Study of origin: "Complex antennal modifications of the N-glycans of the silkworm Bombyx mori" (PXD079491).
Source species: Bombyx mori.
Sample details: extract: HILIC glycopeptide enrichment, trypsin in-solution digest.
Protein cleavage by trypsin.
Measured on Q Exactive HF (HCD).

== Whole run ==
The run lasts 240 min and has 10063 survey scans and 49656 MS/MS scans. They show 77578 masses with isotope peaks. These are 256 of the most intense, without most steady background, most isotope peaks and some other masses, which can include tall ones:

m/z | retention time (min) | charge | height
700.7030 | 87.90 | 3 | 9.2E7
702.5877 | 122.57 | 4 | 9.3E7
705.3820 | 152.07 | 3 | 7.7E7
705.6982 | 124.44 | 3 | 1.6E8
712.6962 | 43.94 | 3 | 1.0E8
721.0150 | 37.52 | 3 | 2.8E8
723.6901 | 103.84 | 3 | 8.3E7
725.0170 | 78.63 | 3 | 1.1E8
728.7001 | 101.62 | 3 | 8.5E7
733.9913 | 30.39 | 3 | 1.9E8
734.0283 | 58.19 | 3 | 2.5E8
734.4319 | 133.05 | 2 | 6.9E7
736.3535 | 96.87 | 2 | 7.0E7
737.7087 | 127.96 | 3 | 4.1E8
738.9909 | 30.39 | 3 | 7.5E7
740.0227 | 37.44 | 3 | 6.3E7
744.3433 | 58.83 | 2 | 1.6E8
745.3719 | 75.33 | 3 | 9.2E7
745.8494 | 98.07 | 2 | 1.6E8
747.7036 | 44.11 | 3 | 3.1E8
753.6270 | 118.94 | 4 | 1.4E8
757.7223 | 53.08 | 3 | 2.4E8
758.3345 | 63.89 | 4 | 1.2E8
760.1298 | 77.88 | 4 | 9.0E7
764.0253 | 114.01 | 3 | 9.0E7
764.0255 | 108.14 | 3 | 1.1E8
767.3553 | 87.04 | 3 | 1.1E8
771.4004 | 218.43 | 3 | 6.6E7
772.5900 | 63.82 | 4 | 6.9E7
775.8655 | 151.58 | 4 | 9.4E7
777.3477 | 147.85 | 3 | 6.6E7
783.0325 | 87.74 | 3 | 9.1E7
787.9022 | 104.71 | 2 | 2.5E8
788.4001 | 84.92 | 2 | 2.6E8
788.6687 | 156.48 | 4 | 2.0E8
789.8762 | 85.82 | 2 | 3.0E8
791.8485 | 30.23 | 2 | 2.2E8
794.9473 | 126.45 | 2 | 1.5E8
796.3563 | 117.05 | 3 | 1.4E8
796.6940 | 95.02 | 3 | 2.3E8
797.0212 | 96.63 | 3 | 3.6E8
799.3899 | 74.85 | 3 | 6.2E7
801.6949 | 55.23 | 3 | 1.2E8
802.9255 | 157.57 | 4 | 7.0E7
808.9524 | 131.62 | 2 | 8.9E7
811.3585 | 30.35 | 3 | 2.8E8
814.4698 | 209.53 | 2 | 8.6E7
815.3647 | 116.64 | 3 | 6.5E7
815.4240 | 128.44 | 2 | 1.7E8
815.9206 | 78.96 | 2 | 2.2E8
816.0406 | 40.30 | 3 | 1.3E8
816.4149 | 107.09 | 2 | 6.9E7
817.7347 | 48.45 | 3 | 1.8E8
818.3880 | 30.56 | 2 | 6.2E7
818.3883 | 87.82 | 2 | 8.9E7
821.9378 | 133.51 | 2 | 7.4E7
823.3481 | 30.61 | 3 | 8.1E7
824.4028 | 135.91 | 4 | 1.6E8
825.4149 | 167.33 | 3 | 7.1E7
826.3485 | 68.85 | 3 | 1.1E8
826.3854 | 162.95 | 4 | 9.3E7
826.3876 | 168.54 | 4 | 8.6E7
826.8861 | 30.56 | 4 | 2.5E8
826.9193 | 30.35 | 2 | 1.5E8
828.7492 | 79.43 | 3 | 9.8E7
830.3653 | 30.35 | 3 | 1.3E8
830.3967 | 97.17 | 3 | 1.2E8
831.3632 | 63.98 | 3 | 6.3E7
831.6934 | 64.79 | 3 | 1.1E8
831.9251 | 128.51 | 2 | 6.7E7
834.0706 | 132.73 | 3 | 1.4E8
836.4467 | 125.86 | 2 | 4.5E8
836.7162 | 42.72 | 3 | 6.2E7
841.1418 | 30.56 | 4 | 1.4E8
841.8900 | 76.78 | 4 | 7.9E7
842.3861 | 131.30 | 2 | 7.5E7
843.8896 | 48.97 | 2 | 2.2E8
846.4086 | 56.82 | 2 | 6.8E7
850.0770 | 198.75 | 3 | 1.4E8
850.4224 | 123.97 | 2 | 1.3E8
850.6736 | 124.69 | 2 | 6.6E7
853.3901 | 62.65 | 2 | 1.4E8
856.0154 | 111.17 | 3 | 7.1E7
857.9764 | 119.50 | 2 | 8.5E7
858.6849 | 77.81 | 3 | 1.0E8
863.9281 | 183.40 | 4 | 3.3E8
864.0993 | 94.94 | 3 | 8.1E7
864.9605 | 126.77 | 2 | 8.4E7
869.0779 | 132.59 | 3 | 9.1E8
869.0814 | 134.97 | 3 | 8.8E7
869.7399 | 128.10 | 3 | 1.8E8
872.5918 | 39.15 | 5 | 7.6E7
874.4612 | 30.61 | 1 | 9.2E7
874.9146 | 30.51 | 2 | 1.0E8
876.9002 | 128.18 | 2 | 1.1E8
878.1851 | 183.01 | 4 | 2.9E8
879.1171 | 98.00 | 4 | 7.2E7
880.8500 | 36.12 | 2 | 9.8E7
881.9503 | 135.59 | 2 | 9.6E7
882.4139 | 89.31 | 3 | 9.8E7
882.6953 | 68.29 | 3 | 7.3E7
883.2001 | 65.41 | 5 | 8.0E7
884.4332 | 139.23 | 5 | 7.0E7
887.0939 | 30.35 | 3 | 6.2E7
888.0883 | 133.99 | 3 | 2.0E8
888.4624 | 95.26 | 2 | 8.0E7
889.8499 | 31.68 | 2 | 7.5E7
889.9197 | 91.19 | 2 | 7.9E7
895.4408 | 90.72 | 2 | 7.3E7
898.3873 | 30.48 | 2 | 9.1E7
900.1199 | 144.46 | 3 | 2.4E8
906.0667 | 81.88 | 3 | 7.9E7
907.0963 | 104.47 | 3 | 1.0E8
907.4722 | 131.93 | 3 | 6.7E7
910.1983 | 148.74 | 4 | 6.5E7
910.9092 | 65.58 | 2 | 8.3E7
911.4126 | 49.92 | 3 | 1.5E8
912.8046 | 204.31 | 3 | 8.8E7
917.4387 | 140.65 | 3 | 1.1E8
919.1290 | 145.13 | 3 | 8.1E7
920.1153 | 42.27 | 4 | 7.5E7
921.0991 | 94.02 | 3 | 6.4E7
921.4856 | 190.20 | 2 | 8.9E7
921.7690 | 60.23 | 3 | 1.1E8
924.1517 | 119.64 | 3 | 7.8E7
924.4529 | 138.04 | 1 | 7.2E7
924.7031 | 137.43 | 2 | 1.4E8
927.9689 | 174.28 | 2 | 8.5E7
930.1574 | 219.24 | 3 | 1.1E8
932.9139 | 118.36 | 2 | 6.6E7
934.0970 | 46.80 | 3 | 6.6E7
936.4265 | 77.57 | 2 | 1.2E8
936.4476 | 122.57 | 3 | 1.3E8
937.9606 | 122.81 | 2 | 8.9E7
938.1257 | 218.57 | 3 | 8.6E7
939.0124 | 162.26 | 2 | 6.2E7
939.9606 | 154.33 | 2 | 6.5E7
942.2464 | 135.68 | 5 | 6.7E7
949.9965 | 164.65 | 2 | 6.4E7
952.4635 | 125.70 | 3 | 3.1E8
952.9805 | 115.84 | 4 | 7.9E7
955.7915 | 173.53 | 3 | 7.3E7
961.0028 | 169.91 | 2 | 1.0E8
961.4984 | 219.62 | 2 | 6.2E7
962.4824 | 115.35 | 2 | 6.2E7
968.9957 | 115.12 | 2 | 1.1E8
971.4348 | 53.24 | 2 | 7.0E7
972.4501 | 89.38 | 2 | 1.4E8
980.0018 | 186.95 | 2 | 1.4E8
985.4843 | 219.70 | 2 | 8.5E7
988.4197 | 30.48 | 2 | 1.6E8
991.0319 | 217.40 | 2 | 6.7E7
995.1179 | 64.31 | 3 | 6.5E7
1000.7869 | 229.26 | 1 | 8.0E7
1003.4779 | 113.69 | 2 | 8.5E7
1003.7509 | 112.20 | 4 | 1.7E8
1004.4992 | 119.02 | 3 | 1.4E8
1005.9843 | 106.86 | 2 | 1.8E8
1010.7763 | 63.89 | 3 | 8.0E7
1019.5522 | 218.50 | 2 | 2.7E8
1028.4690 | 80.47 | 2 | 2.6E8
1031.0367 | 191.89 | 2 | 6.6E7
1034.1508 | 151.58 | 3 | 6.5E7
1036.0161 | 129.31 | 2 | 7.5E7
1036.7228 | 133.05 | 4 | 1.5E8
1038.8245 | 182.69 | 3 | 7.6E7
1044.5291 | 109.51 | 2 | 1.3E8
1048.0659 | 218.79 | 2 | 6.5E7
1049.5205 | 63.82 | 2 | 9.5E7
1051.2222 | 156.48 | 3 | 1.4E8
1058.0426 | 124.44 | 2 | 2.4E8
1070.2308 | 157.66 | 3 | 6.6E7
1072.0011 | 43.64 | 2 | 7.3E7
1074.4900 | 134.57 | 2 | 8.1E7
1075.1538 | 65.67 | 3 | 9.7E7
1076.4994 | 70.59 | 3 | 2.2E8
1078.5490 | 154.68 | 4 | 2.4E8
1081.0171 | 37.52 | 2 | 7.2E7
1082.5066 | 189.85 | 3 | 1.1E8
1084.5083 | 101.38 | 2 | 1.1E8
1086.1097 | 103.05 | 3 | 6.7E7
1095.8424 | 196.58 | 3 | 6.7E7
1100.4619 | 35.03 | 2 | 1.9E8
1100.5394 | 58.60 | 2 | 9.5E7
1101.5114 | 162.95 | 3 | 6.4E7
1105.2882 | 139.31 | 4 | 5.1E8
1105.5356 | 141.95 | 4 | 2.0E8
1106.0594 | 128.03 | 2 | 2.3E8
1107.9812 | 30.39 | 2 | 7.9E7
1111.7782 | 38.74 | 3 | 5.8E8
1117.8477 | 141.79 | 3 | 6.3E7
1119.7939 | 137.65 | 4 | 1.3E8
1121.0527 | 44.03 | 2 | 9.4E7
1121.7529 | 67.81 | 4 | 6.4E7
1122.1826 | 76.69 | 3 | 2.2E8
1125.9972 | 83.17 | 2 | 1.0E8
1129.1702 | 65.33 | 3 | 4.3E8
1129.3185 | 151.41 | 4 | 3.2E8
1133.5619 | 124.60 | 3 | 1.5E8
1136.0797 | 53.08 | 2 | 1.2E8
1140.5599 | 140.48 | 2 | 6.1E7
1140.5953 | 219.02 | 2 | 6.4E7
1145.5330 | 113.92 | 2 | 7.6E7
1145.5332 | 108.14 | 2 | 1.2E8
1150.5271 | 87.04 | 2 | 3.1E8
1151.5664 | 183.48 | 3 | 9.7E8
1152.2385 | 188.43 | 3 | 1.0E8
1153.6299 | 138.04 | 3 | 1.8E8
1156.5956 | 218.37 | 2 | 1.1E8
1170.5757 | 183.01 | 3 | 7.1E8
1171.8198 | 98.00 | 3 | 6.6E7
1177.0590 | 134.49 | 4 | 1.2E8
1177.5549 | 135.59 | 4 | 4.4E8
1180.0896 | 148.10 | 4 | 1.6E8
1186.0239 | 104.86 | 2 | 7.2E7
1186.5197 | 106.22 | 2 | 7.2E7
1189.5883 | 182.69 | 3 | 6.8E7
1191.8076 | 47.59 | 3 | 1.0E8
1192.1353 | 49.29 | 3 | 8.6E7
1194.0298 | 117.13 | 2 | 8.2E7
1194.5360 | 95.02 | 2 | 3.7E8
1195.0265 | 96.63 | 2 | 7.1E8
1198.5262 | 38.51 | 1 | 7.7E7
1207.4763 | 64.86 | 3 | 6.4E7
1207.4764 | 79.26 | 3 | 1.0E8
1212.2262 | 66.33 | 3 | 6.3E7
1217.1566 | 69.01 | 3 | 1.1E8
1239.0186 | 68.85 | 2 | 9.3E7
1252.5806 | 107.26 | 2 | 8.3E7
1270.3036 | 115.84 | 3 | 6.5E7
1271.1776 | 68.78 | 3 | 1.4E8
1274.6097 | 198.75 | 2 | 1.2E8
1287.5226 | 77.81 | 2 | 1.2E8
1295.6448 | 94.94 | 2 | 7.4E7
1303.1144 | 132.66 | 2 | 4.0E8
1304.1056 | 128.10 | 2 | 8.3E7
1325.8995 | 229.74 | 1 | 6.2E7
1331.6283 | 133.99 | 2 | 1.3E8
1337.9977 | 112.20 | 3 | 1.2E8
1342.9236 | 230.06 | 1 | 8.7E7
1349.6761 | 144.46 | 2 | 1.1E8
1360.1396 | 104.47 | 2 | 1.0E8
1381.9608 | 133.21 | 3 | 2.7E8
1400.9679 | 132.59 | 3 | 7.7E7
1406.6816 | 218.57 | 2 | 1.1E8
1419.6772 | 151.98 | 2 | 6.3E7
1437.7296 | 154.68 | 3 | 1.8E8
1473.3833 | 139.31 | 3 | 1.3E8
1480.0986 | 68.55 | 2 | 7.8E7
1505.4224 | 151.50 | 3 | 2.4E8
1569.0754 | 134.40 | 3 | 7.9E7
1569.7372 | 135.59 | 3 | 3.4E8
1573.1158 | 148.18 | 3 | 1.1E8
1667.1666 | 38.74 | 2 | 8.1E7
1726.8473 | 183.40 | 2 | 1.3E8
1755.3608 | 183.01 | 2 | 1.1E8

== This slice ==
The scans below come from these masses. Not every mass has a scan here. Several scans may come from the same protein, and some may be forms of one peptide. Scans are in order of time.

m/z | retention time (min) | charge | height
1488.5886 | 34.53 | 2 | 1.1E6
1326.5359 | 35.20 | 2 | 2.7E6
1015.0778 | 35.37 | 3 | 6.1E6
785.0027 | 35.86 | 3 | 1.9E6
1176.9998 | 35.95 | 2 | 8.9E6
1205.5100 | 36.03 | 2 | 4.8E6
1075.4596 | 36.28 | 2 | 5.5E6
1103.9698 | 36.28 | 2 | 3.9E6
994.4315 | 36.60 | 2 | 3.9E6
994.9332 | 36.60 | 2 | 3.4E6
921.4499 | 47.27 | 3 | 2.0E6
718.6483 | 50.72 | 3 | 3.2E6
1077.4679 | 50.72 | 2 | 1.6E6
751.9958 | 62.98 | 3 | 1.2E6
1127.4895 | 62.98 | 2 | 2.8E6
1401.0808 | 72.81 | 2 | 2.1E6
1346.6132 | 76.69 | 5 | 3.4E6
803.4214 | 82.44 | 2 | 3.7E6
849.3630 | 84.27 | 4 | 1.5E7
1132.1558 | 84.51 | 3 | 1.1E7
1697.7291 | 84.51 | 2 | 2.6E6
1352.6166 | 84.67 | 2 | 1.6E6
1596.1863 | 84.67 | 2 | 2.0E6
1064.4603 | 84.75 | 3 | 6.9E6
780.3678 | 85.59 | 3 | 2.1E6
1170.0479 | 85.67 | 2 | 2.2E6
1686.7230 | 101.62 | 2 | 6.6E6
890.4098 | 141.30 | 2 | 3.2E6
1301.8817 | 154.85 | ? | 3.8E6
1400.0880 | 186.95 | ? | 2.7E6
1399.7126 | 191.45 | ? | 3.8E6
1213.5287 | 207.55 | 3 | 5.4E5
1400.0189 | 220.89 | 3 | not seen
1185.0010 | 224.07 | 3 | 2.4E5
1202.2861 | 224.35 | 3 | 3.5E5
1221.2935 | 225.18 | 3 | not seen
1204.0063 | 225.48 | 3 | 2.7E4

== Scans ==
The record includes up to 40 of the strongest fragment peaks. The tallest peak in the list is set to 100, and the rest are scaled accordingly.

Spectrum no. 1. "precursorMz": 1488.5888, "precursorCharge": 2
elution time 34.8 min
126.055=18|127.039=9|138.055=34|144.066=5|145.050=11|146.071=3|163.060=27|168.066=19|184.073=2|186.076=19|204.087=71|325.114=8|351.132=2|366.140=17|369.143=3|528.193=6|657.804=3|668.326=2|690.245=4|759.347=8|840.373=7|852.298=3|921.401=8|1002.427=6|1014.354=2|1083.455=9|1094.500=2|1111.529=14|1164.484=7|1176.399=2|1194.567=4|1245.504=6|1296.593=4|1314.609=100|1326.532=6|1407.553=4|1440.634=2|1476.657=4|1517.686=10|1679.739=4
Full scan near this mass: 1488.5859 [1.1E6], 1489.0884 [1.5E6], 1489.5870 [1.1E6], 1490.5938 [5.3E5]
Labelled peaks: no ion series assigned
Rank 1: unassigned

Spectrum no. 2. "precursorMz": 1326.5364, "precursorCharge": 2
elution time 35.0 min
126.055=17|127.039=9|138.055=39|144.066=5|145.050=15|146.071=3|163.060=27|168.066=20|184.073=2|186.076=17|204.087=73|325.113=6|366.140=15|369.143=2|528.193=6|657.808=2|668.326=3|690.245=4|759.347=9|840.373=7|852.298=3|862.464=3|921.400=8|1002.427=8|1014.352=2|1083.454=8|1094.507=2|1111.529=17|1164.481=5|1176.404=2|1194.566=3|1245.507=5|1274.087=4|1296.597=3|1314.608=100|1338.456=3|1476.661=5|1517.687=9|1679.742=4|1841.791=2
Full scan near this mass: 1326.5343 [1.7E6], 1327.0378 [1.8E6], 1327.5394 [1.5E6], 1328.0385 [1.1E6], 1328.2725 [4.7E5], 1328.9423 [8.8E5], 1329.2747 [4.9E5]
Labelled peaks: no ion series assigned
Rank 1: none found

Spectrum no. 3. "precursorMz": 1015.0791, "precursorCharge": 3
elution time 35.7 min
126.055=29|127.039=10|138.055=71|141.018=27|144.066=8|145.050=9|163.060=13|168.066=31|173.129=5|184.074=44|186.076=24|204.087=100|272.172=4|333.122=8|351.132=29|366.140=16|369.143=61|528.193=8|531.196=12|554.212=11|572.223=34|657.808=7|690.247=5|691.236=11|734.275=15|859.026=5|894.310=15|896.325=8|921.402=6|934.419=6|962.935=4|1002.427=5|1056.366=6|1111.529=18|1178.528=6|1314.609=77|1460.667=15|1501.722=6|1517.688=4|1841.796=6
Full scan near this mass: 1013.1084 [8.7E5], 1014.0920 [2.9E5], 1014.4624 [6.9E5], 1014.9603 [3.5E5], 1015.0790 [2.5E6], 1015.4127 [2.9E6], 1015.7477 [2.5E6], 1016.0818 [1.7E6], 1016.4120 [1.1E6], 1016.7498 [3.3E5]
Labelled peaks: no ion series assigned
Rank 1: no peptide assigned

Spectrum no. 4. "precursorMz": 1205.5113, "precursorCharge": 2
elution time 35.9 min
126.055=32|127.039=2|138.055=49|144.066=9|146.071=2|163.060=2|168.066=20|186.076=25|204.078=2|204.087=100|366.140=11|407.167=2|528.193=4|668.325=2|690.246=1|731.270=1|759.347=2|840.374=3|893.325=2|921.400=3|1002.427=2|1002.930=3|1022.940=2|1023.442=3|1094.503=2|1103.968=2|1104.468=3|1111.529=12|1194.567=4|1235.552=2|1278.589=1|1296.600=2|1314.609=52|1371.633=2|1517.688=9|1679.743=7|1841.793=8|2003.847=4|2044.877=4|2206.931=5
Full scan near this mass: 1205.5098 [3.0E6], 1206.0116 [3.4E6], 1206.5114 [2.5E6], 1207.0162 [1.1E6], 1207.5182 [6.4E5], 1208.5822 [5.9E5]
Labelled peaks: no ion series assigned
Rank 1: none found

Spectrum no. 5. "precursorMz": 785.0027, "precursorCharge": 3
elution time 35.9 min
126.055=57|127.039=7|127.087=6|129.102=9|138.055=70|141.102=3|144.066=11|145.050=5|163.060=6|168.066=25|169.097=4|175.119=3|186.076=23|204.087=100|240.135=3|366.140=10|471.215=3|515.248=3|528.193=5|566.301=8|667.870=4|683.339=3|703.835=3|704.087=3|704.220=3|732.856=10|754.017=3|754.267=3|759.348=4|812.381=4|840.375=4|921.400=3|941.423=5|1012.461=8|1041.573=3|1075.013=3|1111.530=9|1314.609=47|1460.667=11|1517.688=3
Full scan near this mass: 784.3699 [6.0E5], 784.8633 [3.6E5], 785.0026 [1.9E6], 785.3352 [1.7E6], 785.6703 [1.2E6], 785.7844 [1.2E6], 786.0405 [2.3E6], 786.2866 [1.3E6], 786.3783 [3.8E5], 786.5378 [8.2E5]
Labelled peaks: no ion series assigned
Rank 1: none found

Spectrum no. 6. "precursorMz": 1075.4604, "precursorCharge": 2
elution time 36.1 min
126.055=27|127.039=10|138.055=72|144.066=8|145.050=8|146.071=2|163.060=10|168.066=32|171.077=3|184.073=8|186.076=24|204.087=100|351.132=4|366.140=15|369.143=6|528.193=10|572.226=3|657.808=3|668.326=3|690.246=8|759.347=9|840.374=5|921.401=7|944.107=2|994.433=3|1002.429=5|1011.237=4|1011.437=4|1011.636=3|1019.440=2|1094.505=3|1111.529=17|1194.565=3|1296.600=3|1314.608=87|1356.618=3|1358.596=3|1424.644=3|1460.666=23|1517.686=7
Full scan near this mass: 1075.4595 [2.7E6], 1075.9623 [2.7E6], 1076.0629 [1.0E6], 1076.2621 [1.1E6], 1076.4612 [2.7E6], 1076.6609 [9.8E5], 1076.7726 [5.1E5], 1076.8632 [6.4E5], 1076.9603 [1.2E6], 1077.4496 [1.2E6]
Labelled peaks: no ion series assigned
Rank 1: no confident match

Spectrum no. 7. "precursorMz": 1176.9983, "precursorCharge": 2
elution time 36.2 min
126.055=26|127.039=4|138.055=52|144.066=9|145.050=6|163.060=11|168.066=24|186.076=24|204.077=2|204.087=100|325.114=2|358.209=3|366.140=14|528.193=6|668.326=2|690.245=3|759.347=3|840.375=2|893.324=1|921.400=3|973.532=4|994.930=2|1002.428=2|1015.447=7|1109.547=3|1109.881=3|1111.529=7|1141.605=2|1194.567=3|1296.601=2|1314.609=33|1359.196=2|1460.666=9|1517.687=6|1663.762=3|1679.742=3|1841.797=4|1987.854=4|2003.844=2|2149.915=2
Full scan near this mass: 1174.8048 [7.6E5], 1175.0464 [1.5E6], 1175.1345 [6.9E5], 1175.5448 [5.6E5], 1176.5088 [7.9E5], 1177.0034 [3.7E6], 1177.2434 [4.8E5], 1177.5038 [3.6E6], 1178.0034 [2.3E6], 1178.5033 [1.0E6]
Labelled peaks: no ion series assigned
Rank 1: unknown

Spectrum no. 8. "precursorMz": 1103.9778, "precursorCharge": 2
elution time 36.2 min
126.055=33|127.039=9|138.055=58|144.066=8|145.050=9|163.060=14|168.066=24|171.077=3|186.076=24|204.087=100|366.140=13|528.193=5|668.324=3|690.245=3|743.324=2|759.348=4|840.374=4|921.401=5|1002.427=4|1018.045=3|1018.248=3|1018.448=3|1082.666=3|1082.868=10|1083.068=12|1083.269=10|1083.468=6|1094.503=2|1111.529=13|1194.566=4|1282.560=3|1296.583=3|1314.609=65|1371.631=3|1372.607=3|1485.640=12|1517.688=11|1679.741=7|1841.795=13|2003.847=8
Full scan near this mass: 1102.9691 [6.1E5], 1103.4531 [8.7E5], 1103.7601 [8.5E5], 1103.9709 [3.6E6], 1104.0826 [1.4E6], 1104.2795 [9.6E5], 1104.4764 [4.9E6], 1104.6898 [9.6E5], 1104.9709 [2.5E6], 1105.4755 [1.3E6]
Labelled peaks: no ion series assigned
Rank 1: unassigned

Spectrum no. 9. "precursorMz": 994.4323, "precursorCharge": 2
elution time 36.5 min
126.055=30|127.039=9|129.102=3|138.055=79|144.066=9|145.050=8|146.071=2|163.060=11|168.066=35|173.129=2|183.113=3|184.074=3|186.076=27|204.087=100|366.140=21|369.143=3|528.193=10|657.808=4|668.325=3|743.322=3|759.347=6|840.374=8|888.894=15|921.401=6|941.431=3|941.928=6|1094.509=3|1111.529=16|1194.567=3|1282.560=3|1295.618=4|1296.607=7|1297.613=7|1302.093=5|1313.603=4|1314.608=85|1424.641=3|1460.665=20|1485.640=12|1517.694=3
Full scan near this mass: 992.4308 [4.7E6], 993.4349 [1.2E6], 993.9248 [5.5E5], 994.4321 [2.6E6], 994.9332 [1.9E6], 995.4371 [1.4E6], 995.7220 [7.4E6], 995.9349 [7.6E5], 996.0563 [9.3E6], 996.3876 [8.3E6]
Labelled peaks: no ion series assigned
Rank 1: not identified

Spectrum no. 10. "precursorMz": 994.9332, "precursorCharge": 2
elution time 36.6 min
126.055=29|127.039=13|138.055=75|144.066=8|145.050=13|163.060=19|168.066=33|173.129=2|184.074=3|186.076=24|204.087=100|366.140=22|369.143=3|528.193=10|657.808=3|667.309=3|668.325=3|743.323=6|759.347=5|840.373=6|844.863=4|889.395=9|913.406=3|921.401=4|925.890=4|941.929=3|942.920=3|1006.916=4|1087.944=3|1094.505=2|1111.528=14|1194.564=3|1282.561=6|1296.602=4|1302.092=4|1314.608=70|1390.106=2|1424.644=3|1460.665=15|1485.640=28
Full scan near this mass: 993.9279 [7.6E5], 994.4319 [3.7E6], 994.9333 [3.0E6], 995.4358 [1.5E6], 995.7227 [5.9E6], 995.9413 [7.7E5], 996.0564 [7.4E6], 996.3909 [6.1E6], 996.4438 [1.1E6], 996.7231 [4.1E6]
Labelled peaks: no ion series assigned
Rank 1: not identified

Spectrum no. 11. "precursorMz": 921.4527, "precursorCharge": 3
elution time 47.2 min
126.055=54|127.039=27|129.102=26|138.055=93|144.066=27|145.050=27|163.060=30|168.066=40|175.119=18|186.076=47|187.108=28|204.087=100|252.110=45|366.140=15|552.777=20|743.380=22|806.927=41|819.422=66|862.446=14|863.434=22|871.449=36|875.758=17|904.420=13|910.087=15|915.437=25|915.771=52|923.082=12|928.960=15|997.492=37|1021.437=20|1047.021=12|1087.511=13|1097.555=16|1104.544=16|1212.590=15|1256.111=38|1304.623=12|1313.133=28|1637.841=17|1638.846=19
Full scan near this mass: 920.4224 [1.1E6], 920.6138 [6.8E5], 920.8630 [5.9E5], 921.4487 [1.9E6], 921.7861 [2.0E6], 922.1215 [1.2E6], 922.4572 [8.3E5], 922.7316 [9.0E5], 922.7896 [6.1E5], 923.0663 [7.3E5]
Labelled peaks:
- y1, 175.119
- y9, 1104.544
- y9^2+, 552.777
- y14^2+, 806.927
- y15^2+, 871.449
- y16^2+, 928.960
- y17^2+, 997.492
- y18^2+, 1047.021
- y19^2+, 1097.555
- y21^2+, 1212.590
- y22^2+, 1256.111
- y23^2+, 1313.133
- y23^3+, 875.758
- b2, 252.110
- b9, 1021.437
- y9-17, 1087.511
- y15-18^2+, 862.446
- y23-17^2+, 1304.623
- precursor-18^3+, 915.437
- precursor-17^3+, 915.771
Rank 1: HNSTETVHDEPSPVKPEYERPASR
Certainty: strong, 90%
From: Ubiquitin carboxyl-terminal hydrolase (A0A8R2C4X6)

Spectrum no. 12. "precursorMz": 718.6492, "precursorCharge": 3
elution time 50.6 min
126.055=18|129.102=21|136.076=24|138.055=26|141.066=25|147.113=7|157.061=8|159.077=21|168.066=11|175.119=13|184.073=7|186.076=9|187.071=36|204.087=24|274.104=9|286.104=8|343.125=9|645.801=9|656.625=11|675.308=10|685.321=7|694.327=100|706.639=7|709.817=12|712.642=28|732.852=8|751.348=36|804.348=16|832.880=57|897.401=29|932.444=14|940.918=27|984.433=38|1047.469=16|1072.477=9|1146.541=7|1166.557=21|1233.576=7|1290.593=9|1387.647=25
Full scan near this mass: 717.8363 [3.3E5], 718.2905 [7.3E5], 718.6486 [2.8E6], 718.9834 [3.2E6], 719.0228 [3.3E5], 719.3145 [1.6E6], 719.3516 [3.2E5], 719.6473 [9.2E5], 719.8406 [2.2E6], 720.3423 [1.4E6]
Labelled peaks:
- y1, 175.119
- y5, 675.308
- y6, 804.348
- y7, 932.444
- y8, 1047.469
- y9, 1146.541
- y10, 1233.576
- y11, 1290.593
- y11^2+, 645.801
- y12, 1387.647
- y12^2+, 694.327
- y13^2+, 751.348
- y14^2+, 832.880
- y15^2+, 897.401
- y16^2+, 940.918
- y17^2+, 984.433
- y17^3+, 656.625
- b2, 187.071
- b3, 274.104
- y12-18^2+, 685.321
- b4-18, 343.125
- a2, 159.077
- precursor-18^3+, 712.642
- imm(Y), 136.076
Rank 1: ADSSEYNPGSVDKEEEQNR
Certainty: very strong, 99%
From: Probable ATP-dependent RNA helicase DDX46 (A0A8R1WK79)

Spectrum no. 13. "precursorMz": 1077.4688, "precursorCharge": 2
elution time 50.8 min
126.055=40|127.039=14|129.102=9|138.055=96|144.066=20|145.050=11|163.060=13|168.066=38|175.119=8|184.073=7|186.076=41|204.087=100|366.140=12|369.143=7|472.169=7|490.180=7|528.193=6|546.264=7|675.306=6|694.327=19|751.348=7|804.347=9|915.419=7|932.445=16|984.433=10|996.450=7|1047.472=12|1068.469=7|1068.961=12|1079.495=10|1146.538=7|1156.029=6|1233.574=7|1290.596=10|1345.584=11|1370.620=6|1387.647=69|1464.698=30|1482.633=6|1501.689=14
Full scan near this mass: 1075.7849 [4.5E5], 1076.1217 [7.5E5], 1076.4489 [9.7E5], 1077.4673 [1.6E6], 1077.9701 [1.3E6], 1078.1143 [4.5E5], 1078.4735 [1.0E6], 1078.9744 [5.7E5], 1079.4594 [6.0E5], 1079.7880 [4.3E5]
Same neutral mass as scan 12, at another charge and at about the same time. Recurring here: that scan's y8, y9, y10, y11, y12, y12^2+, y13^2+ and y17^2+.
Labelled peaks:
- y1, 175.119
- y4, 546.264
- y5, 675.306
- y6, 804.347
- y7, 932.445
- y8, 1047.472
- y9, 1146.538
- y10, 1233.574
- y11, 1290.596
- y12, 1387.647
- y12^2+, 694.327
- y13, 1501.689
- y13^2+, 751.348
- y17^2+, 984.433
- b5, 490.180
- y7-17, 915.419
- y12-17, 1370.620
- b5-18, 472.169
- precursor-18^2+, 1068.469
- precursor-17^2+, 1068.961
Rank 1: ADSSEYNPGSVDKEEEQNR
Certainty: very strong, 99%
From: Probable ATP-dependent RNA helicase DDX46 (A0A8R1WK79)

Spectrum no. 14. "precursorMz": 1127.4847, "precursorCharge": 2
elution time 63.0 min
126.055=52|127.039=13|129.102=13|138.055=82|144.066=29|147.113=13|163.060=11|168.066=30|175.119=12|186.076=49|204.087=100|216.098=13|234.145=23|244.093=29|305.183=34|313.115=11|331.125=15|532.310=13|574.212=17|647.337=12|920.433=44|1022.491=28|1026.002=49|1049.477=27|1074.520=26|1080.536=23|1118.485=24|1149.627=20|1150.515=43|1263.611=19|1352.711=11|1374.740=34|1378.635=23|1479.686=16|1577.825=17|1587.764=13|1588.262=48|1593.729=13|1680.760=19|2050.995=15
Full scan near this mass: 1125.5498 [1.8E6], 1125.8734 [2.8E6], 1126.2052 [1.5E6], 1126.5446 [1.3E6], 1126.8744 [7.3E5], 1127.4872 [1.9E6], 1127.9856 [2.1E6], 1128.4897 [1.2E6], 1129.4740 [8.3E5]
Labelled peaks:
- y1, 147.113
- y2, 234.145
- y3, 305.183
- y5, 532.310
- y6, 647.337
- y9, 920.433
- y10, 1049.477
- y11, 1150.515
- y12, 1263.611
- y13, 1378.635
- y14, 1479.686
- y15, 1593.729
- y16, 1680.760
- b2, 244.093
- b3, 331.125
- b5, 574.212
- y1-18, 129.102
- b3-18, 313.115
- a2, 216.098
- precursor-18^2+, 1118.485
Rank 1: NESNESNTDLTEGSEDNIASK
Certainty: very strong, 99%
From: PHD-type domain-containing protein (A0A8R2AHZ5)

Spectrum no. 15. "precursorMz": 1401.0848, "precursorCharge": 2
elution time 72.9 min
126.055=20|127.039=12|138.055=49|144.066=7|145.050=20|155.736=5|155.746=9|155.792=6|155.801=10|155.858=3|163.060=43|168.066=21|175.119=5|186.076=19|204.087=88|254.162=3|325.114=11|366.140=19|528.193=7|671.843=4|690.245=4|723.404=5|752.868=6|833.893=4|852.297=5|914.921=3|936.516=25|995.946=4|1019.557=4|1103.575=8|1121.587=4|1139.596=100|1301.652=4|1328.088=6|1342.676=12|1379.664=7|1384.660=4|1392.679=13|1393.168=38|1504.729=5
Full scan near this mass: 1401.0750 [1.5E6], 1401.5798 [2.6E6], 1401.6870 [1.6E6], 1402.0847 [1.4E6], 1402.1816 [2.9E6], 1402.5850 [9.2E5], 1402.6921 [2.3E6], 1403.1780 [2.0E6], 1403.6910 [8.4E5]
Labelled peaks: no ion series assigned
Rank 1: unknown

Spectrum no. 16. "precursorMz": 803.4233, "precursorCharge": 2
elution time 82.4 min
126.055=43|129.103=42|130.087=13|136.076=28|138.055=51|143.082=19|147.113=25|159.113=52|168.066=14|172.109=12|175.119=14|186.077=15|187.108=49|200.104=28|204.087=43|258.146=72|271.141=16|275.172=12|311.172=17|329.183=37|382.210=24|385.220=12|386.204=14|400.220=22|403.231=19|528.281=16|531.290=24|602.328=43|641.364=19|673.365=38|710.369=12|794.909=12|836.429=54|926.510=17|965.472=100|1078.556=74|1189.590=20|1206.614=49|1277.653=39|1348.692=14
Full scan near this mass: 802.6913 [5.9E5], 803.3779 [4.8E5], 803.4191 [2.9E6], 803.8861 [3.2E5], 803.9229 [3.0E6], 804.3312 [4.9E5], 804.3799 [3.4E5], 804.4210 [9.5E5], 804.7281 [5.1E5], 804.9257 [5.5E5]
Labelled peaks:
- y1, 147.113
- y2, 275.172
- y3, 403.231
- y4, 531.290
- y5, 602.328
- y6, 673.365
- y7, 836.429
- y8, 965.472
- y9, 1078.556
- y10, 1206.614
- y11, 1277.653
- y12, 1348.692
- y13^2+, 710.369
- b2, 187.108
- b3, 258.146
- b4, 329.183
- b5, 400.220
- b6, 528.281
- b7, 641.364
- y1-18, 129.103
- y1-17, 130.087
- y3-18, 385.220
- y3-17, 386.204
- y10-17, 1189.590
- b4-18, 311.172
- b5-18, 382.210
- a2, 159.113
- precursor-17^2+, 794.909
- AA internal, 143.082
- AQ-28 internal, 172.109
- AQ internal, 200.104
- AAQ internal, 271.141
- imm(Y), 136.076
Rank 1: SVAAAQIEYAAQQQK
Certainty: very strong, 99%
From: Eukaryotic translation initiation factor 3 subunit M (101737255, A0A8R1WIC7)

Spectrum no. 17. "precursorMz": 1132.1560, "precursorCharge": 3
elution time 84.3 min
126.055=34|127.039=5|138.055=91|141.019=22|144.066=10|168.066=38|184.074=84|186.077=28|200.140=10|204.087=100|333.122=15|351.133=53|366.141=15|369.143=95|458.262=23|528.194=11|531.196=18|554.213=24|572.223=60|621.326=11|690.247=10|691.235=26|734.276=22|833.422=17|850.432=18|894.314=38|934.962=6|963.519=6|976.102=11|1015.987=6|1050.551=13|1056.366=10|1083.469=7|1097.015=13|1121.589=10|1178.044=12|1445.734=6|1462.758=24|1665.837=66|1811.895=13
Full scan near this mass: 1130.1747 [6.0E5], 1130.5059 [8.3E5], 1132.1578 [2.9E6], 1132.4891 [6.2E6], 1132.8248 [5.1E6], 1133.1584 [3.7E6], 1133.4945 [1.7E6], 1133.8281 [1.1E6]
Labelled peaks:
- y4, 458.262
- y5, 621.326
- y7, 850.432
- y8, 963.519
- y9, 1050.551
- y10, 1121.589
- a2, 200.140
- oxonium HexNAc fragment, 138.055
- oxonium HexNAc fragment, 144.066
- oxonium HexNAc-2H2O, 168.066
- oxonium HexNAc-H2O, 186.077
- oxonium HexNAc, 204.087
- oxonium HexHexNAc, 366.141
- oxonium Hex2HexNAc, 528.194
- Y1^2+, 833.422
- Y2^2+, 934.962
- Y3^2+, 1015.987
- Y4^2+, 1097.015
- Y5^2+, 1178.044
- Y0, 1462.758
- Y1, 1665.837
- Y1+Fuc, 1811.895
Rank 1: NLN[Glycan:HexNAc4Hex6Fuc1]ASITQYPVDK as its M+1 isotope
Certainty: strong, 90%
From: Tetraspanin (693101, Q2F5V7)

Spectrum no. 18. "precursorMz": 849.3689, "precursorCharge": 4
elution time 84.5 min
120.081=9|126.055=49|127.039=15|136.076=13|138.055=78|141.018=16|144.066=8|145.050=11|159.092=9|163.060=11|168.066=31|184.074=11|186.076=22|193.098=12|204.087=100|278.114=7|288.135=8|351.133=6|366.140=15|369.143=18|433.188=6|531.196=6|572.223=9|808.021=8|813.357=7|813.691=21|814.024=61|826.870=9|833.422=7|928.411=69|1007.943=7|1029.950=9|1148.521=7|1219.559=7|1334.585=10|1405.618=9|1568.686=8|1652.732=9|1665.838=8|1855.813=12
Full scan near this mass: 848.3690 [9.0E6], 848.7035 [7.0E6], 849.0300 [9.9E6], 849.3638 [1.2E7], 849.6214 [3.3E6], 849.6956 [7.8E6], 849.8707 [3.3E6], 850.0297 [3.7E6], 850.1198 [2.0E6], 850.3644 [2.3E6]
Labelled peaks: no ion series assigned
Rank 1: no peptide assigned

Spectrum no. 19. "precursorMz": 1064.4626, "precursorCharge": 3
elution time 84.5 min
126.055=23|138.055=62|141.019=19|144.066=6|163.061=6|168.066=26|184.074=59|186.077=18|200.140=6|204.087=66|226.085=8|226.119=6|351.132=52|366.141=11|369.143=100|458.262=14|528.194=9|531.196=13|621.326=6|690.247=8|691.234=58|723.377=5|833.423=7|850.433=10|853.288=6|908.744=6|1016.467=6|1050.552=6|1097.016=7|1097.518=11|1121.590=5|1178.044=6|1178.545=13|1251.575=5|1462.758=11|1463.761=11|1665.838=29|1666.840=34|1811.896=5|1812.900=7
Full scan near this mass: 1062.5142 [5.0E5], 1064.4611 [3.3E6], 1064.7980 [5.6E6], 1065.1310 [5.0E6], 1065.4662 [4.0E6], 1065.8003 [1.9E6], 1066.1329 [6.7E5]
Labelled peaks:
- y4, 458.262
- y5, 621.326
- y7, 850.433
- y9, 1050.552
- y10, 1121.590
- a2, 200.140
- oxonium HexNAc fragment, 138.055
- oxonium HexNAc fragment, 144.066
- oxonium HexNAc-2H2O, 168.066
- oxonium HexNAc-H2O, 186.077
- oxonium HexNAc, 204.087
- oxonium HexHexNAc, 366.141
- oxonium Hex2HexNAc, 528.194
- Y1^2+, 833.423
- Y4^2+, 1097.016
- Y5^2+, 1178.044
- Y0, 1462.758
- Y1, 1665.838
- Y1+Fuc, 1811.896
- Y4^2+ M+1, 1097.518
- Y5^2+ M+1, 1178.545
- Y0 M+1, 1463.761
- Y1 M+1, 1666.840
- Y1+Fuc M+1, 1812.900
Rank 1: NLN[Glycan:HexNAc3Hex6Fuc1]ASITQYPVDK as its M+1 isotope
Certainty: strong, 90%
From: Tetraspanin (693101, Q2F5V7)

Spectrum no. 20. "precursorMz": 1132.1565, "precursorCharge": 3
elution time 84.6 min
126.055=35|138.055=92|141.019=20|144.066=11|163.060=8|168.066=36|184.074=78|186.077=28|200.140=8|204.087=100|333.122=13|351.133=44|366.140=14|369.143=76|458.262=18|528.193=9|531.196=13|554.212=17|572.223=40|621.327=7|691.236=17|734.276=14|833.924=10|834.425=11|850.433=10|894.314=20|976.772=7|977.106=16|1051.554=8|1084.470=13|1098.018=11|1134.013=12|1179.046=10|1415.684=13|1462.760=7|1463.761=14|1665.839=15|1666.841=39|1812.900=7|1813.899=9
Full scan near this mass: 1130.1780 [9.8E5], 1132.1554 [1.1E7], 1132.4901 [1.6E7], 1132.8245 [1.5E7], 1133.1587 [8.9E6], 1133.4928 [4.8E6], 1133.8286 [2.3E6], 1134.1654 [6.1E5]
Labelled peaks:
- y4, 458.262
- y5, 621.327
- y7, 850.433
- a2, 200.140
- oxonium HexNAc fragment, 138.055
- oxonium HexNAc fragment, 144.066
- oxonium HexNAc-2H2O, 168.066
- oxonium HexNAc-H2O, 186.077
- oxonium HexNAc, 204.087
- oxonium HexHexNAc, 366.140
- oxonium Hex2HexNAc, 528.193
- Y0, 1462.760
- Y1, 1665.839
- Y0 M+1, 1463.761
- Y1 M+1, 1666.841
Rank 1: NLN[Glycan:HexNAc4Hex6Fuc1]ASITQYPVDK as its M+1 isotope
Certainty: strong, 90%
From: Tetraspanin (693101, Q2F5V7)

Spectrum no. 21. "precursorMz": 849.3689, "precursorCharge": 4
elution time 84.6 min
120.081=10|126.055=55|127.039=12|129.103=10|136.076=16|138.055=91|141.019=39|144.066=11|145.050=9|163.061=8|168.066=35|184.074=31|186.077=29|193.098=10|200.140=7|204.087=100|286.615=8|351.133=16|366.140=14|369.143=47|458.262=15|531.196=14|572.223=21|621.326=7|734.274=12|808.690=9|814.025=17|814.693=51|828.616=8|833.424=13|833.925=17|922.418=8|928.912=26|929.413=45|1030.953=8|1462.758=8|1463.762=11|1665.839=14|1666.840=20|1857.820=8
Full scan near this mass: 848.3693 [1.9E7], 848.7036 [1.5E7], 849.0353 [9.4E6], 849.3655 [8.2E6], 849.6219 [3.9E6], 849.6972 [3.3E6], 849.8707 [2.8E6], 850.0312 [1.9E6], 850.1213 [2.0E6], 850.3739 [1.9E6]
Labelled peaks: no ion series assigned
Rank 1: not identified

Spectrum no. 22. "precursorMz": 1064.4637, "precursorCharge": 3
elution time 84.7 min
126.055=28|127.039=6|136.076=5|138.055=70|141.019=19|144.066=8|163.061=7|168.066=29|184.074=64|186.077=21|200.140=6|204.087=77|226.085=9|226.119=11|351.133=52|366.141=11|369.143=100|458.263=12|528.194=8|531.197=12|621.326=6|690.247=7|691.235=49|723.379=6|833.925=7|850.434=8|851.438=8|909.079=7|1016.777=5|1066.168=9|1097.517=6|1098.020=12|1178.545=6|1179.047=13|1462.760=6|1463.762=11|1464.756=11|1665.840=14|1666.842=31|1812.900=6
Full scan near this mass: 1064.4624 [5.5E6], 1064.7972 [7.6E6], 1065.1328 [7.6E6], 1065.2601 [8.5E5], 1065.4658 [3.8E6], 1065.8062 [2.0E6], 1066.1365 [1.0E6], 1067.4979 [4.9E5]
Labelled peaks:
- y4, 458.263
- y5, 621.326
- y7, 850.434
- a2, 200.140
- oxonium HexNAc fragment, 138.055
- oxonium HexNAc fragment, 144.066
- oxonium HexNAc-2H2O, 168.066
- oxonium HexNAc-H2O, 186.077
- oxonium HexNAc, 204.087
- oxonium HexHexNAc, 366.141
- oxonium Hex2HexNAc, 528.194
- Y0, 1462.760
- Y1, 1665.840
- imm(Y), 136.076
- y7 M+1, 851.438
- Y0 M+1, 1463.762
- Y0 M+2, 1464.756
- Y1 M+1, 1666.842
Rank 1: NLN[Glycan:HexNAc3Hex6Fuc1]ASITQYPVDK as its M+1 isotope
Certainty: strong, 90%
From: Tetraspanin (693101, Q2F5V7)

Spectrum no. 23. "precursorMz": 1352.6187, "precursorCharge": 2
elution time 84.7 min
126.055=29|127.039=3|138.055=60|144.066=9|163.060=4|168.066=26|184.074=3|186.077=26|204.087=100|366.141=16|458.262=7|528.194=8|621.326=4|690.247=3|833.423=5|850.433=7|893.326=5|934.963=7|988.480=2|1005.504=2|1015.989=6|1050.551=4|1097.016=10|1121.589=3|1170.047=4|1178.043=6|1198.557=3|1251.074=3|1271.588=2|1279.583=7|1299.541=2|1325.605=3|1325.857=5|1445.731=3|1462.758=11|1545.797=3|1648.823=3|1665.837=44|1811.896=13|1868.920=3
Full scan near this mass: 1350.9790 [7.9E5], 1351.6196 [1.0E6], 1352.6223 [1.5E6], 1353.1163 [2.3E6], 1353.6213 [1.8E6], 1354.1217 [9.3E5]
Labelled peaks:
- y4, 458.262
- y5, 621.326
- y7, 850.433
- y9, 1050.551
- y10, 1121.589
- b9, 1005.504
- b9-17, 988.480
- oxonium HexNAc fragment, 138.055
- oxonium HexNAc fragment, 144.066
- oxonium HexNAc-2H2O, 168.066
- oxonium HexNAc-H2O, 186.077
- oxonium HexNAc, 204.087
- oxonium HexHexNAc, 366.141
- oxonium Hex2HexNAc, 528.194
- Y1^2+, 833.423
- Y2^2+, 934.963
- Y3^2+, 1015.989
- Y4^2+, 1097.016
- Y5^2+, 1178.043
- Y0, 1462.758
- Y1, 1665.837
- Y1+Fuc, 1811.896
- Y2, 1868.920
Rank 1: NLNASITQYPVDK, glycosylated (about 1241 Da of glycan, composition uncertain)
Certainty: strong, 90%
From: Tetraspanin (693101, Q2F5V7)

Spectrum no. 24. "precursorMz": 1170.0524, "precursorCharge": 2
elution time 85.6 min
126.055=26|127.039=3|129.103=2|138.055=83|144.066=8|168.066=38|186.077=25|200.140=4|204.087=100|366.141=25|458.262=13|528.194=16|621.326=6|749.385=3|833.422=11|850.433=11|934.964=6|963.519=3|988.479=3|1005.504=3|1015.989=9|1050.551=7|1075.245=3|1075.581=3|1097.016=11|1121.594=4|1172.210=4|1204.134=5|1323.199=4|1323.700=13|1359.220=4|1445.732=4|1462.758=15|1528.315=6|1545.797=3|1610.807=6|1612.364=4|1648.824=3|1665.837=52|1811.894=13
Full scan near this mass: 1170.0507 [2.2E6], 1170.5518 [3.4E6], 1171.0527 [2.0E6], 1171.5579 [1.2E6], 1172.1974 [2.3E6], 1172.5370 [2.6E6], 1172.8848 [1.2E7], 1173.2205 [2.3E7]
Labelled peaks:
- y4, 458.262
- y5, 621.326
- y6, 749.385
- y7, 850.433
- y8, 963.519
- y9, 1050.551
- y10, 1121.594
- b9, 1005.504
- y1-18, 129.103
- b9-17, 988.479
- a2, 200.140
- oxonium HexNAc fragment, 138.055
- oxonium HexNAc fragment, 144.066
- oxonium HexNAc-2H2O, 168.066
- oxonium HexNAc-H2O, 186.077
- oxonium HexNAc, 204.087
- oxonium HexHexNAc, 366.141
- oxonium Hex2HexNAc, 528.194
- Y1^2+, 833.422
- Y2^2+, 934.964
- Y3^2+, 1015.989
- Y4^2+, 1097.016
- Y0, 1462.758
- Y1, 1665.837
- Y1+Fuc, 1811.894
Rank 1: NLNASITQYPVDK carrying about 876 Da of N-glycan of unsettled composition
Certainty: strong, 90%
From: Tetraspanin (693101, Q2F5V7)

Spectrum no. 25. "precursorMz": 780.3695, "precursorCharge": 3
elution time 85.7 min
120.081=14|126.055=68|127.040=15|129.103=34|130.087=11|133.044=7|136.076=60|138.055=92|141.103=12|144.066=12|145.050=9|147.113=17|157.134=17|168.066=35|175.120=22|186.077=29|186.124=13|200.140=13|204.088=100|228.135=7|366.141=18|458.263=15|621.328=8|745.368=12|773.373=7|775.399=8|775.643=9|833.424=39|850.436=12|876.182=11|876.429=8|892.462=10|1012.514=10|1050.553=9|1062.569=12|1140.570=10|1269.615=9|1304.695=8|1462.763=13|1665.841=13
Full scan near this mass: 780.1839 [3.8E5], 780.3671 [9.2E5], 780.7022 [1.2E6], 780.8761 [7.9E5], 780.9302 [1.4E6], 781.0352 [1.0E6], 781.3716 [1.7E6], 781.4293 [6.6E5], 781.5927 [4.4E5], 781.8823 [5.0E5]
Labelled peaks:
- y1, 147.113
- y4, 458.263
- y5, 621.328
- y7, 850.436
- y9, 1050.553
- b2, 228.135
- y1-18, 129.103
- y1-17, 130.087
- a2, 200.140
- oxonium HexNAc fragment, 138.055
- oxonium HexNAc fragment, 144.066
- oxonium HexNAc-2H2O, 168.066
- oxonium HexNAc-H2O, 186.077
- oxonium HexNAc, 204.088
- oxonium HexHexNAc, 366.141
- Y1^2+, 833.424
- Y0, 1462.763
- Y1, 1665.841
- imm(Y), 136.076
Rank 1: NLNASITQYPVDK carrying about 876 Da of N-glycan of unsettled composition
Certainty: strong, 90%
From: Tetraspanin (693101, Q2F5V7)

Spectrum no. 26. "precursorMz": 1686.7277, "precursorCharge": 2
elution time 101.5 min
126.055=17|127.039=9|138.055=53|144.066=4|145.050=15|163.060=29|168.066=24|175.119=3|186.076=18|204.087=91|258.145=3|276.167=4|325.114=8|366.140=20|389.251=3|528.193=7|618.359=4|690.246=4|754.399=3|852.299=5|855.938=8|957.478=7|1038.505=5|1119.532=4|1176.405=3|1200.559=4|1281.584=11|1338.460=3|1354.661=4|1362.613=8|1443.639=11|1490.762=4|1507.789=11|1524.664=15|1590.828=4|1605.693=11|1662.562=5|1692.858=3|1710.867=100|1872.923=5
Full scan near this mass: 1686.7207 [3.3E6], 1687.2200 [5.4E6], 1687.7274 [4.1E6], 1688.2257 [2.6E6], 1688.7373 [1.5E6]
Labelled peaks: no ion series assigned
Rank 1: unknown

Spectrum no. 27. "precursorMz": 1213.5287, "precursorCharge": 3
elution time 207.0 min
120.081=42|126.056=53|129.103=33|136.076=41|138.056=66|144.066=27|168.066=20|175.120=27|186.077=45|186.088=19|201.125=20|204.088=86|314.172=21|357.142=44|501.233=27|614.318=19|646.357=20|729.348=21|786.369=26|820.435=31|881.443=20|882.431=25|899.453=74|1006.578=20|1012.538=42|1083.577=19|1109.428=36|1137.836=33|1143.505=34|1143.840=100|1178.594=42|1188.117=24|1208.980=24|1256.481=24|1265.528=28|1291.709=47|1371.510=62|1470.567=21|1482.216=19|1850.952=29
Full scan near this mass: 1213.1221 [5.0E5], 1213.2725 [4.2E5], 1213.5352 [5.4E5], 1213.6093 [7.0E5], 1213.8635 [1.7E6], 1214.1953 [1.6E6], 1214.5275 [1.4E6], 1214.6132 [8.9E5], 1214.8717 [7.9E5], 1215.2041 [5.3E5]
Labelled peaks: no ion series assigned
Rank 1: no reliable match

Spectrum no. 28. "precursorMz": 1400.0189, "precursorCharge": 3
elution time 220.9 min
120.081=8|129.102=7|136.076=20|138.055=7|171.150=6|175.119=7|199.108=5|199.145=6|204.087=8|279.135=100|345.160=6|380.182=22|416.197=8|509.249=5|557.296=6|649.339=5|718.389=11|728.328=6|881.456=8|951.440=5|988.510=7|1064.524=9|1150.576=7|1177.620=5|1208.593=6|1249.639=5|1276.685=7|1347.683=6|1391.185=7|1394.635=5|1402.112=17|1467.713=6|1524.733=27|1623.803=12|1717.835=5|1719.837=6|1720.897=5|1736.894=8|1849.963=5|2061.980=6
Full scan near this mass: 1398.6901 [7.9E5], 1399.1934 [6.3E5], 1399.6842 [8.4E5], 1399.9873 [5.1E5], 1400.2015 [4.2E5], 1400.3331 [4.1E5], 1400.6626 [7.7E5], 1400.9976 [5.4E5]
Labelled peaks:
- y1, 175.119
- y9^2+, 416.197
- b12, 1347.683
- b6-18, 557.296
Rank 1: VTSSSLVEWMRAAAAC[Carbamidomethyl]AGC[Carbamidomethyl]ESGASHAHALGRALGGDAALDGR as its M+1 isotope
Certainty: weak, 55%
Could also be: VESGAFSYDSWNWFVAAC[Carbamidomethyl]GVPSLLLGFWLFSFPESPK, very weak, 5%; something unlisted, weak, 40%
The evidence is split between these peptides.

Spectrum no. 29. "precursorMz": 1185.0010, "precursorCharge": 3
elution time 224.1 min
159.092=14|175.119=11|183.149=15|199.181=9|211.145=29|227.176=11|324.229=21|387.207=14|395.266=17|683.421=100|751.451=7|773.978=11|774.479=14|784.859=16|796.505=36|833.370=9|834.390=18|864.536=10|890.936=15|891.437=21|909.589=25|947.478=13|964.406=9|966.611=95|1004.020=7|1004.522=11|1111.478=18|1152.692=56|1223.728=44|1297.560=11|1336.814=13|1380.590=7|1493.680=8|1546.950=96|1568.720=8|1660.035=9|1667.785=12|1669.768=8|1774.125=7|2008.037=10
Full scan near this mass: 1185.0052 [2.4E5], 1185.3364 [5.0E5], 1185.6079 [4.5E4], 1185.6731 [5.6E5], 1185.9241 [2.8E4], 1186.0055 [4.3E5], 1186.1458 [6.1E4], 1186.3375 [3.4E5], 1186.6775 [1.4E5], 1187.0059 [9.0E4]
Labelled peaks:
- y1, 175.119
- y6, 683.421
- y7, 796.505
- y8, 909.589
- y9, 966.611
- y10, 1152.692
- y11, 1223.728
- y12, 1336.814
- y14, 1546.950
- y14^2+, 773.978
- y15, 1660.035
- b2, 227.176
- b3, 387.207
- b6, 833.370
- b7, 964.406
- b8, 1111.478
- b9, 1297.560
- b12, 1568.720
- b13, 1667.785
- b10-18, 1380.590
- b11-18, 1493.680
- a2, 199.181
- LP-28 internal, 183.149
- LP internal, 211.145
- LLP internal, 324.229
- PLIA internal, 395.266
- imm(W), 159.092
- y14^2+ M+1, 774.479
Rank 1: ILC[Carbamidomethyl]WMEMFWTLGVILLPLIAWGIIPIQGIR
Certainty: very strong, 99%
From: Major facilitator superfamily (MFS) profile domain-containing protein (A0A8R2DPH6)

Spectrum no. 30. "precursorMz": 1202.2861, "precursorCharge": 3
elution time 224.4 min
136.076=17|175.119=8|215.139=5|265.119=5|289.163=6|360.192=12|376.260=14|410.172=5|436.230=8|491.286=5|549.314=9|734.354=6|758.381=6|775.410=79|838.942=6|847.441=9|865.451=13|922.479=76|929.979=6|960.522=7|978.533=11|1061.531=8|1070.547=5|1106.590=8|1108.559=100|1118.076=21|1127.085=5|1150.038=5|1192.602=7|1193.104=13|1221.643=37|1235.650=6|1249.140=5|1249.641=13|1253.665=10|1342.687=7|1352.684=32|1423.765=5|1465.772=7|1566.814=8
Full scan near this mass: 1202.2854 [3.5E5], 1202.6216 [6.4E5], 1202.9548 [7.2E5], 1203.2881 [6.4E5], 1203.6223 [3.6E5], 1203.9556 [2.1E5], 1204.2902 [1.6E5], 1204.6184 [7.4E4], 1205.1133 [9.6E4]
Labelled peaks:
- y1, 175.119
- y2, 289.163
- y3, 436.230
- y4, 549.314
- y6, 775.410
- y7, 922.479
- y8, 1108.559
- y9, 1221.643
- y10, 1352.684
- y11, 1465.772
- y12, 1566.814
- b2, 265.119
- b4, 491.286
- b7, 865.451
- b8, 978.533
- b9, 1106.590
- b10, 1253.665
- b12, 1423.765
- y6-17, 758.381
- b3-18, 360.192
- b6-18, 734.354
- b7-18, 847.441
- b8-18, 960.522
- b10-18, 1235.650
- TI internal, 215.139
- imm(Y), 136.076
Rank 1: YTILTC[Carbamidomethyl]LIQFGLTTSYYTLMIWFPELFNR
Certainty: very strong, 99%
From: Major facilitator superfamily (MFS) profile domain-containing protein (A0A8R2DPH6)

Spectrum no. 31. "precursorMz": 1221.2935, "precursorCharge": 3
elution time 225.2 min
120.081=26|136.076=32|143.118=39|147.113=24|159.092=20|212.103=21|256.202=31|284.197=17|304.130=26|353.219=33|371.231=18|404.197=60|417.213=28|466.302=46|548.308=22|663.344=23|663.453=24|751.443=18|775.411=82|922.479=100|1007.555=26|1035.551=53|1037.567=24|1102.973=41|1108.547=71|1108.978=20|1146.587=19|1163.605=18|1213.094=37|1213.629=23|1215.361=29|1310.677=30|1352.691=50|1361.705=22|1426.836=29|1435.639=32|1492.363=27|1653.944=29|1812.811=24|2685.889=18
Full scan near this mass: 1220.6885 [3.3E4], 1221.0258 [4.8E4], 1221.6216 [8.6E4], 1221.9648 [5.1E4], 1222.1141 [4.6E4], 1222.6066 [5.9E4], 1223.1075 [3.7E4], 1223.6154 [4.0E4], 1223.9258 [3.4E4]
Labelled peaks:
- y6, 775.411
- y8, 1108.547
- y10, 1352.691
- b4, 548.308
- b7, 922.479
- b8, 1035.551
- b9, 1163.605
- b10, 1310.677
- y22-18^2+, 1361.705
- b2-18, 304.130
- b3-18, 417.213
- b9-17, 1146.587
- a8, 1007.555
- imm(F), 120.081
- imm(Y), 136.076
- imm(W), 159.092
Rank 1: [Carbamidomethyl]-YTILTC[Carbamidomethyl]LIQFGLTTSYYTLMIWFPELFNR
Certainty: very weak, 35%
Could also be: something unlisted, moderate, 65%
From: Major facilitator superfamily (MFS) profile domain-containing protein (A0A8R2DPH6), if the peptide is right

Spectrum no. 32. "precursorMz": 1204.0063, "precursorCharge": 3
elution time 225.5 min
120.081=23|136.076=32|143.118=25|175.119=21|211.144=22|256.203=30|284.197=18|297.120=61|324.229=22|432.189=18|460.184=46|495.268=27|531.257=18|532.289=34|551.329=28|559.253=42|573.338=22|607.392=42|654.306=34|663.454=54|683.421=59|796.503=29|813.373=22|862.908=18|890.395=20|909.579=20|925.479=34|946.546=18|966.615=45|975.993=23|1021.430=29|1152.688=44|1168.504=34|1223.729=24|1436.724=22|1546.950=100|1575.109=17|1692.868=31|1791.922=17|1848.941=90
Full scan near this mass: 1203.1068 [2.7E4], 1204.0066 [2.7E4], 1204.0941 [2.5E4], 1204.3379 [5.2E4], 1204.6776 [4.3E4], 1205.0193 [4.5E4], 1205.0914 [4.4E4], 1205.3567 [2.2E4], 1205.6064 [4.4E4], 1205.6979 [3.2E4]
Labelled peaks: no ion series assigned
Rank 1: none found

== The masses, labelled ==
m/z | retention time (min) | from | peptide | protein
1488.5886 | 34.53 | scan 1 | no label | -
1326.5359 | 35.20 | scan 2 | no label | -
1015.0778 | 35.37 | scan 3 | no label | -
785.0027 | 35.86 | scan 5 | no label | -
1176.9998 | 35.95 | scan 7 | no label | -
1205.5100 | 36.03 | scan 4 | no label | -
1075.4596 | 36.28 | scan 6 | no label | -
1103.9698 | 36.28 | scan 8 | no label | -
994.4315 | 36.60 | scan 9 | no label | -
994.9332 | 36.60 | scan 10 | no label | -
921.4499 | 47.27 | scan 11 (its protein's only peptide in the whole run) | HNSTETVHDEPSPVKPEYERPASR | Ubiquitin carboxyl-terminal hydrolase (A0A8R2C4X6) (rests on one peptide)
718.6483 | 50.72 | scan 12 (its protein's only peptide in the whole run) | ADSSEYNPGSVDKEEEQNR | Probable ATP-dependent RNA helicase DDX46 (A0A8R1WK79) (rests on one peptide)
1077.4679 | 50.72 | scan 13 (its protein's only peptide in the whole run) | ADSSEYNPGSVDKEEEQNR | Probable ATP-dependent RNA helicase DDX46 (A0A8R1WK79) (rests on one peptide)
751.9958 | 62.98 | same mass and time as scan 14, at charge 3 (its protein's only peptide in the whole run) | NESNESNTDLTEGSEDNIASK | PHD-type domain-containing protein (A0A8R2AHZ5) (rests on one peptide)
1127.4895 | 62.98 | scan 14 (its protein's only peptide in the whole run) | NESNESNTDLTEGSEDNIASK | PHD-type domain-containing protein (A0A8R2AHZ5) (rests on one peptide)
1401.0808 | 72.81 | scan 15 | no label | -
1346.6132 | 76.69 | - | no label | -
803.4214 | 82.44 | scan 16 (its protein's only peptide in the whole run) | SVAAAQIEYAAQQQK | Eukaryotic translation initiation factor 3 subunit M (A0A8R1WIC7) (rests on one peptide)
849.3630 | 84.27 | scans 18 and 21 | no label | -
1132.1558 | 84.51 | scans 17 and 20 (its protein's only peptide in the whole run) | NLN[Glycan:HexNAc4Hex6Fuc1]ASITQYPVDK as its M+1 isotope | Tetraspanin (Q2F5V7) (rests on one peptide)
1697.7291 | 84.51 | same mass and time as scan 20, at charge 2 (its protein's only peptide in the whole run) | NLN[Glycan:HexNAc4Hex6Fuc1]ASITQYPVDK as its M+1 isotope | Tetraspanin (Q2F5V7) (rests on one peptide)
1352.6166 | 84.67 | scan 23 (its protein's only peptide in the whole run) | NLNASITQYPVDK carrying about 1241 Da of N-glycan of unsettled composition | Tetraspanin (Q2F5V7) (rests on one peptide)
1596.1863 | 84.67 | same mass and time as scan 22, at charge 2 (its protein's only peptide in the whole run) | NLN[Glycan:HexNAc3Hex6Fuc1]ASITQYPVDK as its M+1 isotope | Tetraspanin (Q2F5V7) (rests on one peptide)
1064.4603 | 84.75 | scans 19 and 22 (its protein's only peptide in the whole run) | NLN[Glycan:HexNAc3Hex6Fuc1]ASITQYPVDK as its M+1 isotope | Tetraspanin (Q2F5V7) (rests on one peptide)
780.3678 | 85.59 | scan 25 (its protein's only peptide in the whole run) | NLNASITQYPVDK plus an N-glycan near 876 Da; its composition is open | Tetraspanin (Q2F5V7) (rests on one peptide)
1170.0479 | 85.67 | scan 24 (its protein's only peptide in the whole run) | NLNASITQYPVDK plus an N-glycan near 876 Da; its composition is open | Tetraspanin (Q2F5V7) (rests on one peptide)
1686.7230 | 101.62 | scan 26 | no label | -
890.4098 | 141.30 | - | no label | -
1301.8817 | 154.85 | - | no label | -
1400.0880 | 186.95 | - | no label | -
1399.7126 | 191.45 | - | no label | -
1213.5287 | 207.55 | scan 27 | no label | -
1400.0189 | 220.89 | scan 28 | VTSSSLVEWMRAAAAC[Carbamidomethyl]AGC[Carbamidomethyl]ESGASHAHALGRALGGDAALDGR as its M+1 isotope (uncertain) | -
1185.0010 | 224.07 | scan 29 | ILC[Carbamidomethyl]WMEMFWTLGVILLPLIAWGIIPIQGIR | Major facilitator superfamily (MFS) profile domain-containing protein (A0A8R2DPH6)
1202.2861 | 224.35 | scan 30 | YTILTC[Carbamidomethyl]LIQFGLTTSYYTLMIWFPELFNR | Major facilitator superfamily (MFS) profile domain-containing protein (A0A8R2DPH6)
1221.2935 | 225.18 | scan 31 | [Carbamidomethyl]-YTILTC[Carbamidomethyl]LIQFGLTTSYYTLMIWFPELFNR (only a guess) | Major facilitator superfamily (MFS) profile domain-containing protein (A0A8R2DPH6), if the peptide is right
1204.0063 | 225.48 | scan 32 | no label | -

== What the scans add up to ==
- Scans 29 and 30: 2 peptides of Major facilitator superfamily (MFS) profile domain-containing protein (A0A8R2DPH6). These scans cover residues 169-198 and 321-349 of its 536 residues. Scan 31 may belong here too.